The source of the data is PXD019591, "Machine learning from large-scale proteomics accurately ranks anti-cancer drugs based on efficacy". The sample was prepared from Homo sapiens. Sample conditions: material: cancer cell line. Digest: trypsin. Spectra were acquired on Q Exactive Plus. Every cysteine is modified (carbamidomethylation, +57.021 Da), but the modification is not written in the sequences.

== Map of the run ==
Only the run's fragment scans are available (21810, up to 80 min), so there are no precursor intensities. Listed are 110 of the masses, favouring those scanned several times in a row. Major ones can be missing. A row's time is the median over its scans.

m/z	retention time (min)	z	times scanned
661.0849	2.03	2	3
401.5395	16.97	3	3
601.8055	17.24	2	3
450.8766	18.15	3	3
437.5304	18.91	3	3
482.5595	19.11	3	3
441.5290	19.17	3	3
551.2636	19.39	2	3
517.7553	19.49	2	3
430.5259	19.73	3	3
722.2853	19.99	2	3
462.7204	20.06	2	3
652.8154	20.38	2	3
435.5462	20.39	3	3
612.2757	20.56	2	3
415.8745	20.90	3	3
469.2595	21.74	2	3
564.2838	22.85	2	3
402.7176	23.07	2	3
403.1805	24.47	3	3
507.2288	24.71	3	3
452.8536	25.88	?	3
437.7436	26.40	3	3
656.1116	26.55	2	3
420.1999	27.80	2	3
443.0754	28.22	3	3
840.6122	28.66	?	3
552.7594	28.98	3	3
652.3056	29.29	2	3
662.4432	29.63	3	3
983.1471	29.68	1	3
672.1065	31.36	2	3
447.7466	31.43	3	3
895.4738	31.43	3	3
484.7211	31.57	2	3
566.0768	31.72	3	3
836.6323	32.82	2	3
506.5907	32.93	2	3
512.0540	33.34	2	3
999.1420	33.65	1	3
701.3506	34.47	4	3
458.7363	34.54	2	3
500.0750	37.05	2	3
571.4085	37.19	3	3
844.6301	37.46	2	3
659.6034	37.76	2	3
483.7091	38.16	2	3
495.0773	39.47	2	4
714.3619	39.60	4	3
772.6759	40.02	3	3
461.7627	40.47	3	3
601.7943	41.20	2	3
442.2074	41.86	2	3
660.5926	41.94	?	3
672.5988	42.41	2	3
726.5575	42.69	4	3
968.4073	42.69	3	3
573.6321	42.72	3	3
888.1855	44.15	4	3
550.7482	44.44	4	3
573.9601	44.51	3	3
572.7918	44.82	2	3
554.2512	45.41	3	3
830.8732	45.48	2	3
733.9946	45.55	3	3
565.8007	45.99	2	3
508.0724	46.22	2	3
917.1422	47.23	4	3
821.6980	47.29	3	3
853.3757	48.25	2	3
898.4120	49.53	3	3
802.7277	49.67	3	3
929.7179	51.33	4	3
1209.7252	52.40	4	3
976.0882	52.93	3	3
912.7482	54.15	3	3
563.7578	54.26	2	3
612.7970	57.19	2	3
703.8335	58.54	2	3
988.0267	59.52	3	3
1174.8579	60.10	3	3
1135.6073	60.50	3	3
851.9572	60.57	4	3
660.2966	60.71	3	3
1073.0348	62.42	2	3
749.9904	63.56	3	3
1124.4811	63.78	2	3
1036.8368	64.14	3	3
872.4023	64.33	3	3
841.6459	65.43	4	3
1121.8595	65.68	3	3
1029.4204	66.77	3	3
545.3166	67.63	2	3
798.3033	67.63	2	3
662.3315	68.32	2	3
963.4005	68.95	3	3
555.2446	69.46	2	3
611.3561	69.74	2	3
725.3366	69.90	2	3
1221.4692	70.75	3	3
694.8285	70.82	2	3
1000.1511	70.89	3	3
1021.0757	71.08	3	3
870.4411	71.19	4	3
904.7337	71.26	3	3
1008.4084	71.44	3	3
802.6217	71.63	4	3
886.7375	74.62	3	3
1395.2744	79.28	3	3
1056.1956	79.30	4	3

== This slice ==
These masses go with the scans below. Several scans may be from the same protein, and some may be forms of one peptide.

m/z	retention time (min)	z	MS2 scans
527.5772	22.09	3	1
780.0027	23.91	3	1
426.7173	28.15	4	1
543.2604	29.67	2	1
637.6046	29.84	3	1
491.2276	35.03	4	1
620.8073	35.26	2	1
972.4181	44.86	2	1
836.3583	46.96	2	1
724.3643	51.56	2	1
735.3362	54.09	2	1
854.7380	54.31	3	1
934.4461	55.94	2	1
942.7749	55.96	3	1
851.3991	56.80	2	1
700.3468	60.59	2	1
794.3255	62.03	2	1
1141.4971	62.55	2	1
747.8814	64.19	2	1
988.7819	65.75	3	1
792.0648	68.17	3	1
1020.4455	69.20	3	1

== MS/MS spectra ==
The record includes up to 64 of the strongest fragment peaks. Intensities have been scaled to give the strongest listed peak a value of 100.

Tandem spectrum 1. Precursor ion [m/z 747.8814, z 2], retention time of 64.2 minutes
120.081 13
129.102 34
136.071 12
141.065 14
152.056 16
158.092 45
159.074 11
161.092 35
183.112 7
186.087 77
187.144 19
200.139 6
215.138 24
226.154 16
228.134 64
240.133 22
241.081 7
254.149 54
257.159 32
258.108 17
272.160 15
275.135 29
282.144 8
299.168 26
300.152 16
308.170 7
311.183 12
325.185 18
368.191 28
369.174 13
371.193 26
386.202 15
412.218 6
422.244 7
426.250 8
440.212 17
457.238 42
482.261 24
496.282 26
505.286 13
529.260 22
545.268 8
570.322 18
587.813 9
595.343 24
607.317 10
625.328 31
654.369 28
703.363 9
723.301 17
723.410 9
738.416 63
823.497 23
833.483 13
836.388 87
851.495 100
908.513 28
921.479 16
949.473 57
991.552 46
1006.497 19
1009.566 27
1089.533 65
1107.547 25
Assigned peaks:
161.092,y2
275.135,y3
257.159,b2
723.301,b6
836.388,b7
949.473,b8
1006.497,b9
1107.547,b10
703.363,b13^2
258.108,y3-17
371.193,y4-17
529.260,y6-17
240.133,b2-17
496.282,b5-98
625.328,b6-98
738.416,b7-98
851.495,b8-98
426.250,b8-98^2
908.513,b9-98
1009.566,b10-98
1089.533,b10-18
505.286,b10-98^2
545.268,b10-18^2
654.369,b13-98^2
921.479,a8
158.092,int. NA-28
186.087,int. NA
187.144,int. TL-28
200.139,int. LN-28
215.138,int. TL
228.134,int. LN
254.149,int. IGT-18
272.160,int. IGT
282.144,int. LGE-18
300.152,int. LGE
386.202,int. GTLN
Candidate: KQS[+79.9663]LGELIGTLNAA (very high, 99%)

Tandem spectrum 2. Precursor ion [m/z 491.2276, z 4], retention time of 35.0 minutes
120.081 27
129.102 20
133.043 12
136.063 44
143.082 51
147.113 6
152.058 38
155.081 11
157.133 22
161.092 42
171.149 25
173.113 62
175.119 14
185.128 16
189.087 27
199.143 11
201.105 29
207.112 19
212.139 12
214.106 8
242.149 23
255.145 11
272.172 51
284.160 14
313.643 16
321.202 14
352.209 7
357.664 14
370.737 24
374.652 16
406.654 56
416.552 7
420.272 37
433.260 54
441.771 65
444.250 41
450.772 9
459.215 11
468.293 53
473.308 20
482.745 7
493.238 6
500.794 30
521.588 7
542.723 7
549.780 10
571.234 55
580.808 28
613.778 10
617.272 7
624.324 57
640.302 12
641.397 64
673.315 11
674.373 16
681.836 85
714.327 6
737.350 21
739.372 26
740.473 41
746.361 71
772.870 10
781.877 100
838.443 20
Assigned peaks:
175.119,y1
272.172,y2
468.293,y4
493.238,y8^2
549.780,y9^2
673.315,y11^2
189.087,b2
617.272,b6
255.145,y2-17
674.373,y6-98
444.250,y8-98^2
500.794,y9-98^2
580.808,y10-98^2
624.324,y11-98^2
681.836,y12-98^2
746.361,y13-98^2
781.877,y14-98^2
284.160,b3-18
161.092,a2
133.043,imm C(cam)
Candidate: TSLAEDSCLGRHS[+79.9663]PVPR (very high, 99%)

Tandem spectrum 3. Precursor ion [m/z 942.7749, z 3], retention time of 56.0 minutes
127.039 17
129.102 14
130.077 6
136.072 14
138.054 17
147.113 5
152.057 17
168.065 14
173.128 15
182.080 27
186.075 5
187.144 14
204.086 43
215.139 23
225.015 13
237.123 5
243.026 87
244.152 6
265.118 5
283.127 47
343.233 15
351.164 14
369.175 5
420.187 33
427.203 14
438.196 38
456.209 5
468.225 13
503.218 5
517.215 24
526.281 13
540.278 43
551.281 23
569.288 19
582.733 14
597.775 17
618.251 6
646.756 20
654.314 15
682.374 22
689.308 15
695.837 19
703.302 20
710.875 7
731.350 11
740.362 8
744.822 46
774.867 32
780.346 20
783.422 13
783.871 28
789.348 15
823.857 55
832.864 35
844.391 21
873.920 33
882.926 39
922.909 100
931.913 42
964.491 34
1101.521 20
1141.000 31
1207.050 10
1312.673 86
Assigned peaks:
182.080,y1
283.127,y2
964.491,y9
517.215,b9^2
582.733,b10^2
618.251,b11^2
646.756,b12^2
703.302,b13^2
789.348,b15^2
832.864,b16^2
931.913,b18^2
265.118,y2-18
427.203,b4-98
468.225,b9-98^2
597.775,b12-98^2
654.314,b13-98^2
744.822,b14-18^2
740.362,b15-98^2
780.346,b15-18^2
783.871,b16-98^2
823.857,b16-18^2
882.926,b18-98^2
922.909,b18-18^2
1207.050,b24-18^2
187.144,int. LT-28
215.139,int. LT
369.175,int. PPSS
456.209,int. PPSSS
569.288,int. PPSSSI
Candidate: RSNS[+79.9663]SGNLHMAGLTASPTPPSSSIITY (very low, 35%) or RS[+79.9663]NSSGNLHMAGLTASPTPPSSSIITY (very low, 35%) or RSNSS[+79.9663]GNLHMAGLTASPTPPSSSIITY (very low, 20%)
Too few site-determining ions to place the modification firmly.

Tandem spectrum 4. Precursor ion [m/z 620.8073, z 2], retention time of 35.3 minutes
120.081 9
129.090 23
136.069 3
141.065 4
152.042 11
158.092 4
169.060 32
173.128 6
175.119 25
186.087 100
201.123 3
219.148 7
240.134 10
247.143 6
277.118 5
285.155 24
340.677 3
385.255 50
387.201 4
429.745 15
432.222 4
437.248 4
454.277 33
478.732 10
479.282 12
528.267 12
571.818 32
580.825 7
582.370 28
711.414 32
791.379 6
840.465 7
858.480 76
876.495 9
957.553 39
Assigned peaks:
175.119,y1
385.255,y3
340.677,y5^2
478.732,y7^2
528.267,y8^2
186.087,b2
285.155,b3
432.222,b4
454.277,y4-98
582.370,y5-98
711.414,y6-98
791.379,y6-18
858.480,y7-98
429.745,y7-98^2
957.553,y8-98
479.282,y8-98^2
169.060,b2-17
158.092,a2
571.818,prec-98^2
219.148,int. VF-28
247.143,int. VF
277.118,int. FE
120.081,imm F
Candidate: GQVFEKS[+79.9663]PLR (very high, 99%)

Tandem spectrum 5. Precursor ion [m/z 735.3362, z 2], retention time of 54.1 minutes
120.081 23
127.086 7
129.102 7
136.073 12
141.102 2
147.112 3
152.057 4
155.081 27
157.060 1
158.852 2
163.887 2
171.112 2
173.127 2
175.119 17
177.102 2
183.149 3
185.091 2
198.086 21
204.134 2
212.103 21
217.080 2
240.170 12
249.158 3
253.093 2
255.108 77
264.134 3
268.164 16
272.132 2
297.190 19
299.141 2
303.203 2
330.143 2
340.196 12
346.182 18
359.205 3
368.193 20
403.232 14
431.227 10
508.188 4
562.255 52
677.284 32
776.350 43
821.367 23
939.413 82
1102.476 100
Assigned peaks:
175.119,y1
346.182,y3
562.255,y5
677.284,y6
776.350,y7
939.413,y8
1102.476,y9
198.086,b2
255.108,b3
368.193,b4
272.132,y2-17
330.143,y6-18^2
340.196,a4
127.086,int. PG-28
155.081,int. PG
171.112,int. GL
217.080,int. SE
268.164,int. PGL
431.227,int. PGLY
136.073,imm Y
Candidate: [+43.0058]-GPGLYYVDSEGNR (high, 85%)

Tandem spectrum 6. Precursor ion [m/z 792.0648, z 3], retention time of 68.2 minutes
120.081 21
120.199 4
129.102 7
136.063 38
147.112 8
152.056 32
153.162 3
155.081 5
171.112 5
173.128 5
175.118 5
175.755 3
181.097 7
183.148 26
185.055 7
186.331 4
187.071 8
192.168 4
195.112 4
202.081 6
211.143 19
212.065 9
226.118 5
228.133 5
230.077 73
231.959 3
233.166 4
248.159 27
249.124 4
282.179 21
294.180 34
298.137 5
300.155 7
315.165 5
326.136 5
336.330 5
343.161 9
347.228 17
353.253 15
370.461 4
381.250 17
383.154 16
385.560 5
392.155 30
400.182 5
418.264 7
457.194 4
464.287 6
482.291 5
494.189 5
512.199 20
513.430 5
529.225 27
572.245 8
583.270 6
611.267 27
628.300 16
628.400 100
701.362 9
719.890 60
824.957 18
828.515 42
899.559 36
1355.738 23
Assigned peaks:
147.112,y1
248.159,y2
347.228,y3
418.264,y4
628.400,y6
828.515,y8
899.559,y9
1355.738,y13
230.077,b2
343.161,b3
400.182,b4
529.225,b5
628.300,b6
129.102,y1-18
719.890,y14-98^2
824.957,y16-98^2
212.065,b2-18
326.136,b3-17
383.154,b4-17
512.199,b5-17
611.267,b6-17
202.081,a2
315.165,a3
171.112,int. LG
183.148,int. PL-28
187.071,int. GE
211.143,int. PL
228.133,int. NL
282.179,int. PLA
300.155,int. LGE
381.250,int. PLAV
392.155,int. PLT[+79.9663]
457.194,int. PTEE
Candidate: DNLGEVPLT[+79.9663]PTEEASLPLAVTK (very high, 98%)

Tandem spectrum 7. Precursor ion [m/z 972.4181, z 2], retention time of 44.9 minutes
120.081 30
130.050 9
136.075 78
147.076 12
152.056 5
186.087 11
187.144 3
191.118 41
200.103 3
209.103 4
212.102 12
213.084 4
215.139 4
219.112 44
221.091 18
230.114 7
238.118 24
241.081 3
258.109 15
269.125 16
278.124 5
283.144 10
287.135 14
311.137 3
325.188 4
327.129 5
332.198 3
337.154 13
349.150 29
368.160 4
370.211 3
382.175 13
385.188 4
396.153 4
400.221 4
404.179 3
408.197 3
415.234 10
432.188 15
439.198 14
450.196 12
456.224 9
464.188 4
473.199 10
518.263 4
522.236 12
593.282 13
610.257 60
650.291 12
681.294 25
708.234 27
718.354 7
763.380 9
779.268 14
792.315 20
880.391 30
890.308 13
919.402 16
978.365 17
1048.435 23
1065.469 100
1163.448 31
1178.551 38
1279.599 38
Assigned peaks:
147.076,y1
404.179,y3
708.234,y5
779.268,y6
978.365,y8
1163.448,y10
219.112,b2
382.175,b3
439.198,b4
130.050,y1-17
258.109,y2-18
473.199,y4-98
610.257,y5-98
681.294,y6-98
890.308,y7-17
880.391,y8-98
1065.469,y10-98
1178.551,y11-98
1279.599,y12-98
650.291,b6-18
763.380,b7-18
191.118,a2
186.087,int. GQ
187.144,int. TL-28
200.103,int. QA
209.103,int. AH
212.102,int. QT-18
215.139,int. TL
221.091,int. YG
230.114,int. QT
269.125,int. GQT-18
283.144,int. FY-28
287.135,int. GQT
311.137,int. FY
349.150,int. YGQ
368.160,int. FYG
370.211,int. LGQA
400.221,int. GQTL
408.197,int. AQAH
450.196,int. YGQT
120.081,imm F
136.075,imm Y
Candidate: AFYGQTLGQAQAHS[+79.9663]QEQ (very high, 99%)

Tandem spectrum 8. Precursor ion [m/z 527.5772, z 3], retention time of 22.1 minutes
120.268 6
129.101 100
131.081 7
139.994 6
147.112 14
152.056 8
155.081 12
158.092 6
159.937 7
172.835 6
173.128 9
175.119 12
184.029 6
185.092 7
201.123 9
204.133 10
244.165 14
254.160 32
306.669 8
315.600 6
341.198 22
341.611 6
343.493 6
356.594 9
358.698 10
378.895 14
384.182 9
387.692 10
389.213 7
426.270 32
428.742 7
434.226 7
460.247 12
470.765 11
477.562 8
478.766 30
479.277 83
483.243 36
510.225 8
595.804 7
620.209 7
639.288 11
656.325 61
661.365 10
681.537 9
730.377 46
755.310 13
Assigned peaks:
147.112,y1
204.133,y2
389.213,y4
460.247,y5
254.160,b2
129.101,y1-18
Candidate: RPSVGSQS[+79.9663]NQAGQGK (low, 45%) or RPSVGS[+79.9663]QSNQAGQGK (very low, 30%) or RPS[+79.9663]VGSQSNQAGQGK (very low, 15%)
Too few site-determining ions to place the modification firmly.

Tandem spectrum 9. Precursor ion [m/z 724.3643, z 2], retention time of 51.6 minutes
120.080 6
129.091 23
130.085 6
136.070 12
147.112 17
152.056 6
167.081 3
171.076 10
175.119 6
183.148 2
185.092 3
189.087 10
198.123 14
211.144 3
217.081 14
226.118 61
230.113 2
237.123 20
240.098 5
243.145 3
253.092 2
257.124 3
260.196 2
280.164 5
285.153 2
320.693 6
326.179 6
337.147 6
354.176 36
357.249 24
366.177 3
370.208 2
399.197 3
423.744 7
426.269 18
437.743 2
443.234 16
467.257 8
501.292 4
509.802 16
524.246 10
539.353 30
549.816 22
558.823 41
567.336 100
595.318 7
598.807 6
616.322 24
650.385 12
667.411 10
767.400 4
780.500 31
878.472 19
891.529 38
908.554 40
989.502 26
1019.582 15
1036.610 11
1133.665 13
Assigned peaks:
147.112,y1
260.196,y2
357.249,y3
524.246,y4
878.472,y7
616.322,y10^2
217.081,b2
130.085,y1-17
426.269,y4-98
539.353,y5-98
667.411,y6-98
780.500,y7-98
908.554,y8-98
989.502,y8-17
1036.610,y9-98
1133.665,y10-98
567.336,y10-98^2
189.087,a2
183.148,int. PL-28
198.123,int. PQ-28
211.144,int. PL
226.118,int. PQ
257.124,int. QQ
354.176,int. PQQ
370.208,int. QQL
467.257,int. PQQL
595.318,int. PQQLQ
Candidate: TDPQQLQLS[+79.9663]PLK (very high, 99%)

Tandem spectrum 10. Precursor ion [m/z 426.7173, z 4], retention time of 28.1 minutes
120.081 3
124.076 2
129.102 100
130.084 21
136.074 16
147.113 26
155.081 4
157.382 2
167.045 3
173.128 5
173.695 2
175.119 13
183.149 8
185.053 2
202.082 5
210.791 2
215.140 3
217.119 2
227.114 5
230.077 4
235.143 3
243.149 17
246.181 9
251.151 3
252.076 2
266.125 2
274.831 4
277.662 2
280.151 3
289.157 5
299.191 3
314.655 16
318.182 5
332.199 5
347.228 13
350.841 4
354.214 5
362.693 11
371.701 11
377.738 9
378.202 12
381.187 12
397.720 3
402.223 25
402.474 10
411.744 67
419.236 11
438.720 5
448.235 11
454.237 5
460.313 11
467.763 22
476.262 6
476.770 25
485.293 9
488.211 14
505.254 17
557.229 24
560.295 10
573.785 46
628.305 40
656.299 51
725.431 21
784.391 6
Assigned peaks:
147.113,y1
246.181,y2
347.228,y3
460.313,y4
299.191,y5^2
725.431,y7
411.744,y8^2
274.831,y8^3
488.211,b4
129.102,y1-18
130.084,y1-17
354.214,y7-18^2
227.114,b2-17
557.229,b5-98
656.299,b6-98
784.391,b7-98
505.254,b10-98^2
573.785,b11-98^2
402.223,prec-98^4
155.081,int. PG
215.140,int. LT
251.151,int. HL
266.125,int. GAH
476.262,int. PGAHL
402.474,prec-98^4 iso1
Candidate: SREDS[+79.9663]VKPGAHLTVK (very high, 98%)

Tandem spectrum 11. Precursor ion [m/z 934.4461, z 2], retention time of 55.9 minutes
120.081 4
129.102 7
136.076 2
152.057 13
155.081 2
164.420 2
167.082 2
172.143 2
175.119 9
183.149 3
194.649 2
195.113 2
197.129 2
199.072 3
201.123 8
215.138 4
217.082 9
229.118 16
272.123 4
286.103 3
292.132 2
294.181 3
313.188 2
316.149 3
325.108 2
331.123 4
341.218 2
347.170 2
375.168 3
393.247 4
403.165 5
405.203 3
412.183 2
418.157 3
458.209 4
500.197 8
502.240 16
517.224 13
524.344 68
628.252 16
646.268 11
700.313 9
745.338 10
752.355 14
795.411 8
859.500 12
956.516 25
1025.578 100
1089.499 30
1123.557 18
Assigned peaks:
524.344,y5
859.500,y8
1123.557,y10
229.118,b2
316.149,b3
646.268,b6
745.338,b7
1025.578,y10-98
628.252,b6-18
201.123,a2
195.113,int. PP
197.129,int. VP
199.072,int. ES-18
217.082,int. ES
294.181,int. PPV
331.123,int. SEN
393.247,int. PPVV
418.157,int. SSEN
Candidate: VESSENVPS[+79.9663]PTHPPVVI (moderate, 80%)

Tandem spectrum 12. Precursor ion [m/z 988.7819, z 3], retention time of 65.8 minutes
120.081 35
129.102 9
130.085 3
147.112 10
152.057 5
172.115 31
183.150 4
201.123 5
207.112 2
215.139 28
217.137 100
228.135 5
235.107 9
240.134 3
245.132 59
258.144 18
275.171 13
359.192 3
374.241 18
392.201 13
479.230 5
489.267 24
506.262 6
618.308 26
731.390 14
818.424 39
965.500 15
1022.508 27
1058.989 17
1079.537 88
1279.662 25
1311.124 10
Assigned peaks:
147.112,y1
275.171,y2
374.241,y3
489.267,y4
618.308,y5
731.390,y6
818.424,y7
965.500,y8
1022.508,y9
1079.537,y10
1279.662,y12
245.132,b2
392.201,b3
479.230,b4
129.102,y1-18
130.085,y1-17
258.144,y2-17
1058.989,y20-98^2
217.137,a2
201.123,int. SL
207.112,int. FS-28
228.135,int. VQ
235.107,int. FS
359.192,int. SSAL
120.081,imm F
Candidate: MLFSSALVS[+79.9663]SHSDNESLGGFSIEDVQK (very low, 35%) or MLFSSALVSSHS[+79.9663]DNESLGGFSIEDVQK (very low, 30%) or MLFSSALVSS[+79.9663]HSDNESLGGFSIEDVQK (very low, 25%)
Too few site-determining ions to place the modification firmly.

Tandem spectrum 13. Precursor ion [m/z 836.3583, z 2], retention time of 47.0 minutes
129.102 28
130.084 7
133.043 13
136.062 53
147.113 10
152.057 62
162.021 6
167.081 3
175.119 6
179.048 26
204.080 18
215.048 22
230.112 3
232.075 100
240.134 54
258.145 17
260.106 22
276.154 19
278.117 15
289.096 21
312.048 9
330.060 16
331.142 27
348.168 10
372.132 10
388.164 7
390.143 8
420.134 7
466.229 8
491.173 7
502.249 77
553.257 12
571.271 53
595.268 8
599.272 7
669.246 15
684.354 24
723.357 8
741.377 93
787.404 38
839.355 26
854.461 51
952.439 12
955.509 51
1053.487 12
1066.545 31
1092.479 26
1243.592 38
Assigned peaks:
147.113,y1
276.154,y2
502.249,y4
669.246,y5
839.355,y7
952.439,y8
1053.487,y9
232.075,b2
331.142,b3
491.173,b4
129.102,y1-18
130.084,y1-17
258.145,y2-18
571.271,y5-98
684.354,y6-98
741.377,y7-98
854.461,y8-98
955.509,y9-98
1243.592,y11-98
204.080,a2
230.112,int. QT
260.106,int. CV
289.096,int. CQ
372.132,int. CQT-18
388.164,int. VCQ
390.143,int. CQT
420.134,int. CVC
133.043,imm C(cam)
Candidate: ACVCQTLGIS[+79.9663]PEEK (very high, 99%)

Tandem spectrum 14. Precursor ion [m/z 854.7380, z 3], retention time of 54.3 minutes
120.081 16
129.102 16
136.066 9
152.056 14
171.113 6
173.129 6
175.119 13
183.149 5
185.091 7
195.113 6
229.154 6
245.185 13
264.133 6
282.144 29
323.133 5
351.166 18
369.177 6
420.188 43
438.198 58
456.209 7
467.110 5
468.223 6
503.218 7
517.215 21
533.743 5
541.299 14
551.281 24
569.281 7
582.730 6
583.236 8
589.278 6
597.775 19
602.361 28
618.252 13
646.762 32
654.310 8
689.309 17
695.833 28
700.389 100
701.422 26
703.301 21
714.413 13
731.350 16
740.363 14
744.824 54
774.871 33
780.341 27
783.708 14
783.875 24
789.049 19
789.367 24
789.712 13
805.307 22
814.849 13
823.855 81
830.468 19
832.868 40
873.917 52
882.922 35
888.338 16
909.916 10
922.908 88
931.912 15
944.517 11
Assigned peaks:
245.185,y2
700.389,y7
517.215,b9^2
582.730,b10^2
618.252,b11^2
646.762,b12^2
703.301,b13^2
832.868,b16^2
931.912,b18^2
468.223,b9-98^2
533.743,b10-98^2
597.775,b12-98^2
654.310,b13-98^2
744.824,b14-18^2
740.363,b15-98^2
780.341,b15-18^2
783.875,b16-98^2
823.855,b16-18^2
882.922,b18-98^2
922.908,b18-18^2
171.113,int. GL
185.091,int. SP
195.113,int. PP
264.133,int. PPS-18
282.144,int. PPS
369.177,int. PPSS
456.209,int. PPSSS
583.236,b10^2 iso1
Candidate: RSNS[+79.9663]SGNLHMAGLTASPTPPSSSII (very low, 35%) or RSNSS[+79.9663]GNLHMAGLTASPTPPSSSII (very low, 30%) or RS[+79.9663]NSSGNLHMAGLTASPTPPSSSII (very low, 25%)
Too few site-determining ions to place the modification firmly.

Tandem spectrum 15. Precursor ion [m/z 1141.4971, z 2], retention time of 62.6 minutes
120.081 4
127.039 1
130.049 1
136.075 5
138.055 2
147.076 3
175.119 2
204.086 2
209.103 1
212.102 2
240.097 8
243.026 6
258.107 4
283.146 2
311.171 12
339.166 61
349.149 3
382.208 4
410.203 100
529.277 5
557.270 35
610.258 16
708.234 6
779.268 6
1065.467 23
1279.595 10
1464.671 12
Against scan 7, this peptide measures about 338.16 Da heavier. Shared peaks include scan 7's y1, y5 and y6. Shifted by that mass: scan 7's b2 to 557.270 (b5 here).
Assigned peaks:
147.076,y1
708.234,y5
779.268,y6
240.097,b2
339.166,b3
410.203,b4
557.270,b5
130.049,y1-17
258.107,y2-18
610.258,y5-98
1065.467,y10-98
1279.595,y12-98
1464.671,y14-98
212.102,a2
311.171,a3
382.208,a4
529.277,a5
209.103,int. AH
349.149,int. YGQ
120.081,imm F
136.075,imm Y
Candidate: [-17.0265]-QQVAFYGQTLGQAQAHS[+79.9663]QEQ (very high, 99%)

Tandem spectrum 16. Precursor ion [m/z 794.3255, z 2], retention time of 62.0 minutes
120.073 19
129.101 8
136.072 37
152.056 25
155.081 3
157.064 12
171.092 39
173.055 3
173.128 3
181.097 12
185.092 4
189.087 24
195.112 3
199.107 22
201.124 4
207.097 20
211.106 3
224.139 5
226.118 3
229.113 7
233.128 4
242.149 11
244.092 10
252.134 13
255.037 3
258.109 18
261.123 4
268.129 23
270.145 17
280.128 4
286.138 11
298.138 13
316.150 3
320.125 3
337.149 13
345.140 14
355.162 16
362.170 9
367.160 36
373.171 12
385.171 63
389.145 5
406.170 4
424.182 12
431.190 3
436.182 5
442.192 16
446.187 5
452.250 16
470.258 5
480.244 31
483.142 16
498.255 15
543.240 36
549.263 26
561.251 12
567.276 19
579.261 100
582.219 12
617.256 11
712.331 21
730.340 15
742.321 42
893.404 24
Assigned peaks:
207.097,y2
579.261,y6
742.321,y7
255.037,b2
483.142,b4
189.087,y2-18
561.251,y6-18
270.145,b3-98
385.171,b4-98
498.255,b5-98
268.129,int. PTS-18
286.138,int. PTS
298.138,int. DLS-18
316.150,int. DLS
362.170,int. YPT
373.171,int. PTSS
424.182,int. YYP
Candidate: SS[+79.9663]LDLSYYPTSSST (low, 50%) or S[+79.9663]SLDLSYYPTSSST (low, 45%)
Too few site-determining ions to place the modification firmly.

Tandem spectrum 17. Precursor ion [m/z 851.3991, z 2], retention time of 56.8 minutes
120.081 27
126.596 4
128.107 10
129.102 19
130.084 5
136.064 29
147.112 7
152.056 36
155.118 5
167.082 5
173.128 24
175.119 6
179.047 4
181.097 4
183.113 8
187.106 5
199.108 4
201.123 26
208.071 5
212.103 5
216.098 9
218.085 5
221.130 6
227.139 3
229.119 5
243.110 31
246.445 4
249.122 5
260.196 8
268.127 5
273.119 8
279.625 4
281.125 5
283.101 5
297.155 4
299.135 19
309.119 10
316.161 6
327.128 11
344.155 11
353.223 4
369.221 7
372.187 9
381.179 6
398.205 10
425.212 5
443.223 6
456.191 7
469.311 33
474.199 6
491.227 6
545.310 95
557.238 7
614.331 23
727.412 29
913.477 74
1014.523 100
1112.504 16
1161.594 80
Assigned peaks:
147.112,y1
260.196,y2
545.310,y5
1112.504,y10
201.123,b2
372.187,b4
443.223,b5
129.102,y1-18
130.084,y1-17
614.331,y6-98
727.412,y7-98
913.477,y9-98
1014.523,y10-98
1161.594,y11-98
183.113,b2-18
297.155,b3-18
425.212,b5-18
173.128,a2
216.098,int. TN
221.130,int. FT-28
243.110,int. NGA
249.122,int. FT
273.119,int. TNG
344.155,int. TNGA
120.081,imm F
Candidate: VTNGAFTGEIS[+79.9663]PGMIK (very high, 99%)

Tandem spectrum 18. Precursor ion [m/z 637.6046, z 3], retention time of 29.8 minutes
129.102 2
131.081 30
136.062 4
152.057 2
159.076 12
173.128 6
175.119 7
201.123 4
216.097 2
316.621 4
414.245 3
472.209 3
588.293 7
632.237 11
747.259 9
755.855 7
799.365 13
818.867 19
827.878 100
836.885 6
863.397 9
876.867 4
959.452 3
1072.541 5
Assigned peaks:
175.119,y1
472.209,y3
632.237,y4
316.621,y4^2
747.259,y5
876.867,y14^2
159.076,b2
216.097,b3
755.855,y12-98^2
799.365,y13-98^2
827.878,y14-98^2
863.397,y15-98^2
131.081,a2
173.128,int. SL-28
201.123,int. SL
414.245,int. GSLR
Candidate: SAGSLRPS[+79.9663]QSLDCCHR (low, 45%) or SAGSLRPSQS[+79.9663]LDCCHR (low, 45%) or SAGS[+79.9663]LRPSQSLDCCHR (very low, 5%)
Too few site-determining ions to place the modification firmly.

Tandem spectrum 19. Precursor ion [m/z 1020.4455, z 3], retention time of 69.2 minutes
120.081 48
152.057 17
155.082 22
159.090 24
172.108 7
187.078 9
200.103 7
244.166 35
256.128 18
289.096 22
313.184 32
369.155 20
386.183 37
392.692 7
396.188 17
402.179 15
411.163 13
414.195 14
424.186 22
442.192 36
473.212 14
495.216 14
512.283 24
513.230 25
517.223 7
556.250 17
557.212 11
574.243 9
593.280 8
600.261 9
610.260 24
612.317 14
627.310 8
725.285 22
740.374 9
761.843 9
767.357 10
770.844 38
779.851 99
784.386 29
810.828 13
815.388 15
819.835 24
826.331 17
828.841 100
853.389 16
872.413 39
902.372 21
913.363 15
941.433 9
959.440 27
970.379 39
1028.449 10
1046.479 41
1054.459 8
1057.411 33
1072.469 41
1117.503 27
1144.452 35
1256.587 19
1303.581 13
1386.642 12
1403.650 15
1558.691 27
Assigned peaks:
244.166,y2
411.163,y3
610.260,y5
725.285,y6
826.331,y7
913.363,y8
970.379,y9
1057.411,y10
1144.452,y11
828.841,y17^2
902.372,y18^2
200.103,b2
386.183,b3
517.223,b4
574.243,b5
784.386,b7
1072.469,b9
1256.587,b11
1403.650,b12
313.184,y3-98
512.283,y5-98
627.310,y6-98
815.388,y8-98
872.413,y9-98
959.440,y10-98
1046.479,y11-98
1117.503,y12-98
1303.581,y14-98
1558.691,y17-98
779.851,y17-98^2
819.835,y17-18^2
853.389,y18-98^2
369.155,b3-17
557.212,b5-17
767.357,b7-17
1054.459,b9-18
1386.642,b12-17
172.108,a2
155.082,int. GP
256.128,int. PGT
289.096,int. CQ
402.179,int. ICQ
442.192,int. PGTGE
513.230,int. PGTGEA
612.317,int. PICQL
120.081,imm F
159.090,imm W
Candidate: QAWMGPICQLAFPGTGEASSGSTDAQS[+79.9663]PK (very high, 99%)

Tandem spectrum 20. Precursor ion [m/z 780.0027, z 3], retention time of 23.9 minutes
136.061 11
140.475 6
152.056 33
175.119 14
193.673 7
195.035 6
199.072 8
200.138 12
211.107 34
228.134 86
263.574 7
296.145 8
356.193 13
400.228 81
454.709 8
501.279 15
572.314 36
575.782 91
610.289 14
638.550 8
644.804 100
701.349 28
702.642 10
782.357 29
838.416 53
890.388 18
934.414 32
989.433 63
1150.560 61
Assigned peaks:
175.119,y1
400.228,y4
501.279,y5
572.314,y6
838.416,y8
1150.560,y11
575.782,y11^2
228.134,b2
356.193,b3
934.414,b9
610.289,y12-98^2
211.107,b2-17
200.138,a2
Candidate: VQQSSESSTSS[+79.9663]PSQHEATPGAR (moderate, 80%)

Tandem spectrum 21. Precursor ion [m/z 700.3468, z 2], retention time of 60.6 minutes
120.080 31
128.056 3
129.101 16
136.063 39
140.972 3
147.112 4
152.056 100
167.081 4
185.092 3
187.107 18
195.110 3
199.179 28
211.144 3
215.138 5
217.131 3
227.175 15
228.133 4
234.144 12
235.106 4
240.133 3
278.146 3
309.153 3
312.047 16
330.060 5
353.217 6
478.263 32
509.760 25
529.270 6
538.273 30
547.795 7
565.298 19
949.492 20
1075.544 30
Assigned peaks:
147.112,y1
234.144,y2
478.263,y4
565.298,y5
949.492,y9
227.175,b2
129.101,y1-18
509.760,y10-98^2
1075.544,y11-98
538.273,y11-98^2
353.217,b4-98
199.179,a2
167.081,int. PS-18
185.092,int. PS
235.106,int. FS
120.080,imm F
Candidate: LLGS[+79.9663]PSSLSPFSK (very high, 99%)

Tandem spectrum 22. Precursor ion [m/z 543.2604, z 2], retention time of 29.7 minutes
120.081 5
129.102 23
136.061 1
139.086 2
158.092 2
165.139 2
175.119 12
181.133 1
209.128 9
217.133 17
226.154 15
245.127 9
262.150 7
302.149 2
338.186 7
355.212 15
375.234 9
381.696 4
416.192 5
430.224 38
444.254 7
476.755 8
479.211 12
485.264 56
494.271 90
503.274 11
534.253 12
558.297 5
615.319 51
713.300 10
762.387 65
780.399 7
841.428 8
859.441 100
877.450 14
Assigned peaks:
175.119,y1
262.150,y2
375.234,y3
713.300,y6
479.211,y8^2
226.154,b2
158.092,y1-17
245.127,y2-17
444.254,y4-98
558.297,y5-98
615.319,y6-98
762.387,y7-98
381.696,y7-98^2
859.441,y8-98
430.224,y8-98^2
209.128,b2-17
355.212,b3-18
494.271,prec-98^2
534.253,prec-18^2
302.149,int. PFG
416.192,int. PFGN
120.081,imm F
Candidate: KPFGNS[+79.9663]ISR (very high, 99%)

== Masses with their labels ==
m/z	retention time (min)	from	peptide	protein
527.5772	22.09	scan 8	RPSVGSQS[+79.9663]NQAGQGK (site uncertain)	PHF8
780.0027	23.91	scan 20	VQQSSESSTSS[+79.9663]PSQHEATPGAR (uncertain)	ZC3H11A (or a close relative), if the peptide is right
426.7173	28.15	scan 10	SREDS[+79.9663]VKPGAHLTVK	HNRNPA3
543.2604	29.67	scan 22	KPFGNS[+79.9663]ISR	LBR
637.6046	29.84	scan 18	SAGSLRPS[+79.9663]QSLDCCHR (site uncertain)	DENND1C
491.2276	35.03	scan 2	TSLAEDSCLGRHS[+79.9663]PVPR	NFATC2
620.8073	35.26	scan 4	GQVFEKS[+79.9663]PLR	RPL18A
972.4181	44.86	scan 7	AFYGQTLGQAQAHS[+79.9663]QEQ	FUBP3
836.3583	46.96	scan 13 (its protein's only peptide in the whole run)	ACVCQTLGIS[+79.9663]PEEK	SMCHD1 (rests on one peptide)
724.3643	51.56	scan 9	TDPQQLQLS[+79.9663]PLK	RRM2
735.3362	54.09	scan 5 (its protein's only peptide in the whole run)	[+43.0058]-GPGLYYVDSEGNR	PSMB5 (rests on one peptide)
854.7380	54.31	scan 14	RSNS[+79.9663]SGNLHMAGLTASPTPPSSSII (site uncertain)	TLK1
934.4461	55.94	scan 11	VESSENVPS[+79.9663]PTHPPVVI (uncertain)	ZC3H11A, if the peptide is right
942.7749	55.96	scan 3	RSNS[+79.9663]SGNLHMAGLTASPTPPSSSIITY (site uncertain)	TLK1
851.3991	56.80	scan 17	VTNGAFTGEIS[+79.9663]PGMIK	TPI1
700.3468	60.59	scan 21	LLGS[+79.9663]PSSLSPFSK	BCL11A
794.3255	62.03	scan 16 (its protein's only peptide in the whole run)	SS[+79.9663]LDLSYYPTSSST (site uncertain)	EMD (rests on one peptide)
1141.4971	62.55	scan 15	[-17.0265]-QQVAFYGQTLGQAQAHS[+79.9663]QEQ	FUBP3
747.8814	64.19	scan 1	KQS[+79.9663]LGELIGTLNAA	TPI1
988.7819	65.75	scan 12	MLFSSALVS[+79.9663]SHSDNESLGGFSIEDVQK (site uncertain)	PHF6
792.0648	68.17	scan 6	DNLGEVPLT[+79.9663]PTEEASLPLAVTK	NBEAL2
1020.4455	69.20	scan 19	QAWMGPICQLAFPGTGEASSGSTDAQS[+79.9663]PK	DOK3

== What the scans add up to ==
- Scans 1 and 17: 2 peptides of Triosephosphate isomerase (TPI1, P60174). These scans cover residues 19-32 and 70-85 of its 249 residues.
- Scans 3 and 14: 2 peptides of Serine/threonine-protein kinase tousled-like 1 (TLK1, Q9UKI8). These scans cover residues 740-766 of its 766 residues.
- Scans 7 and 15: 2 peptides of Far upstream element-binding protein 3 (FUBP3, Q96I24). These scans cover residues 553-572 of its 572 residues.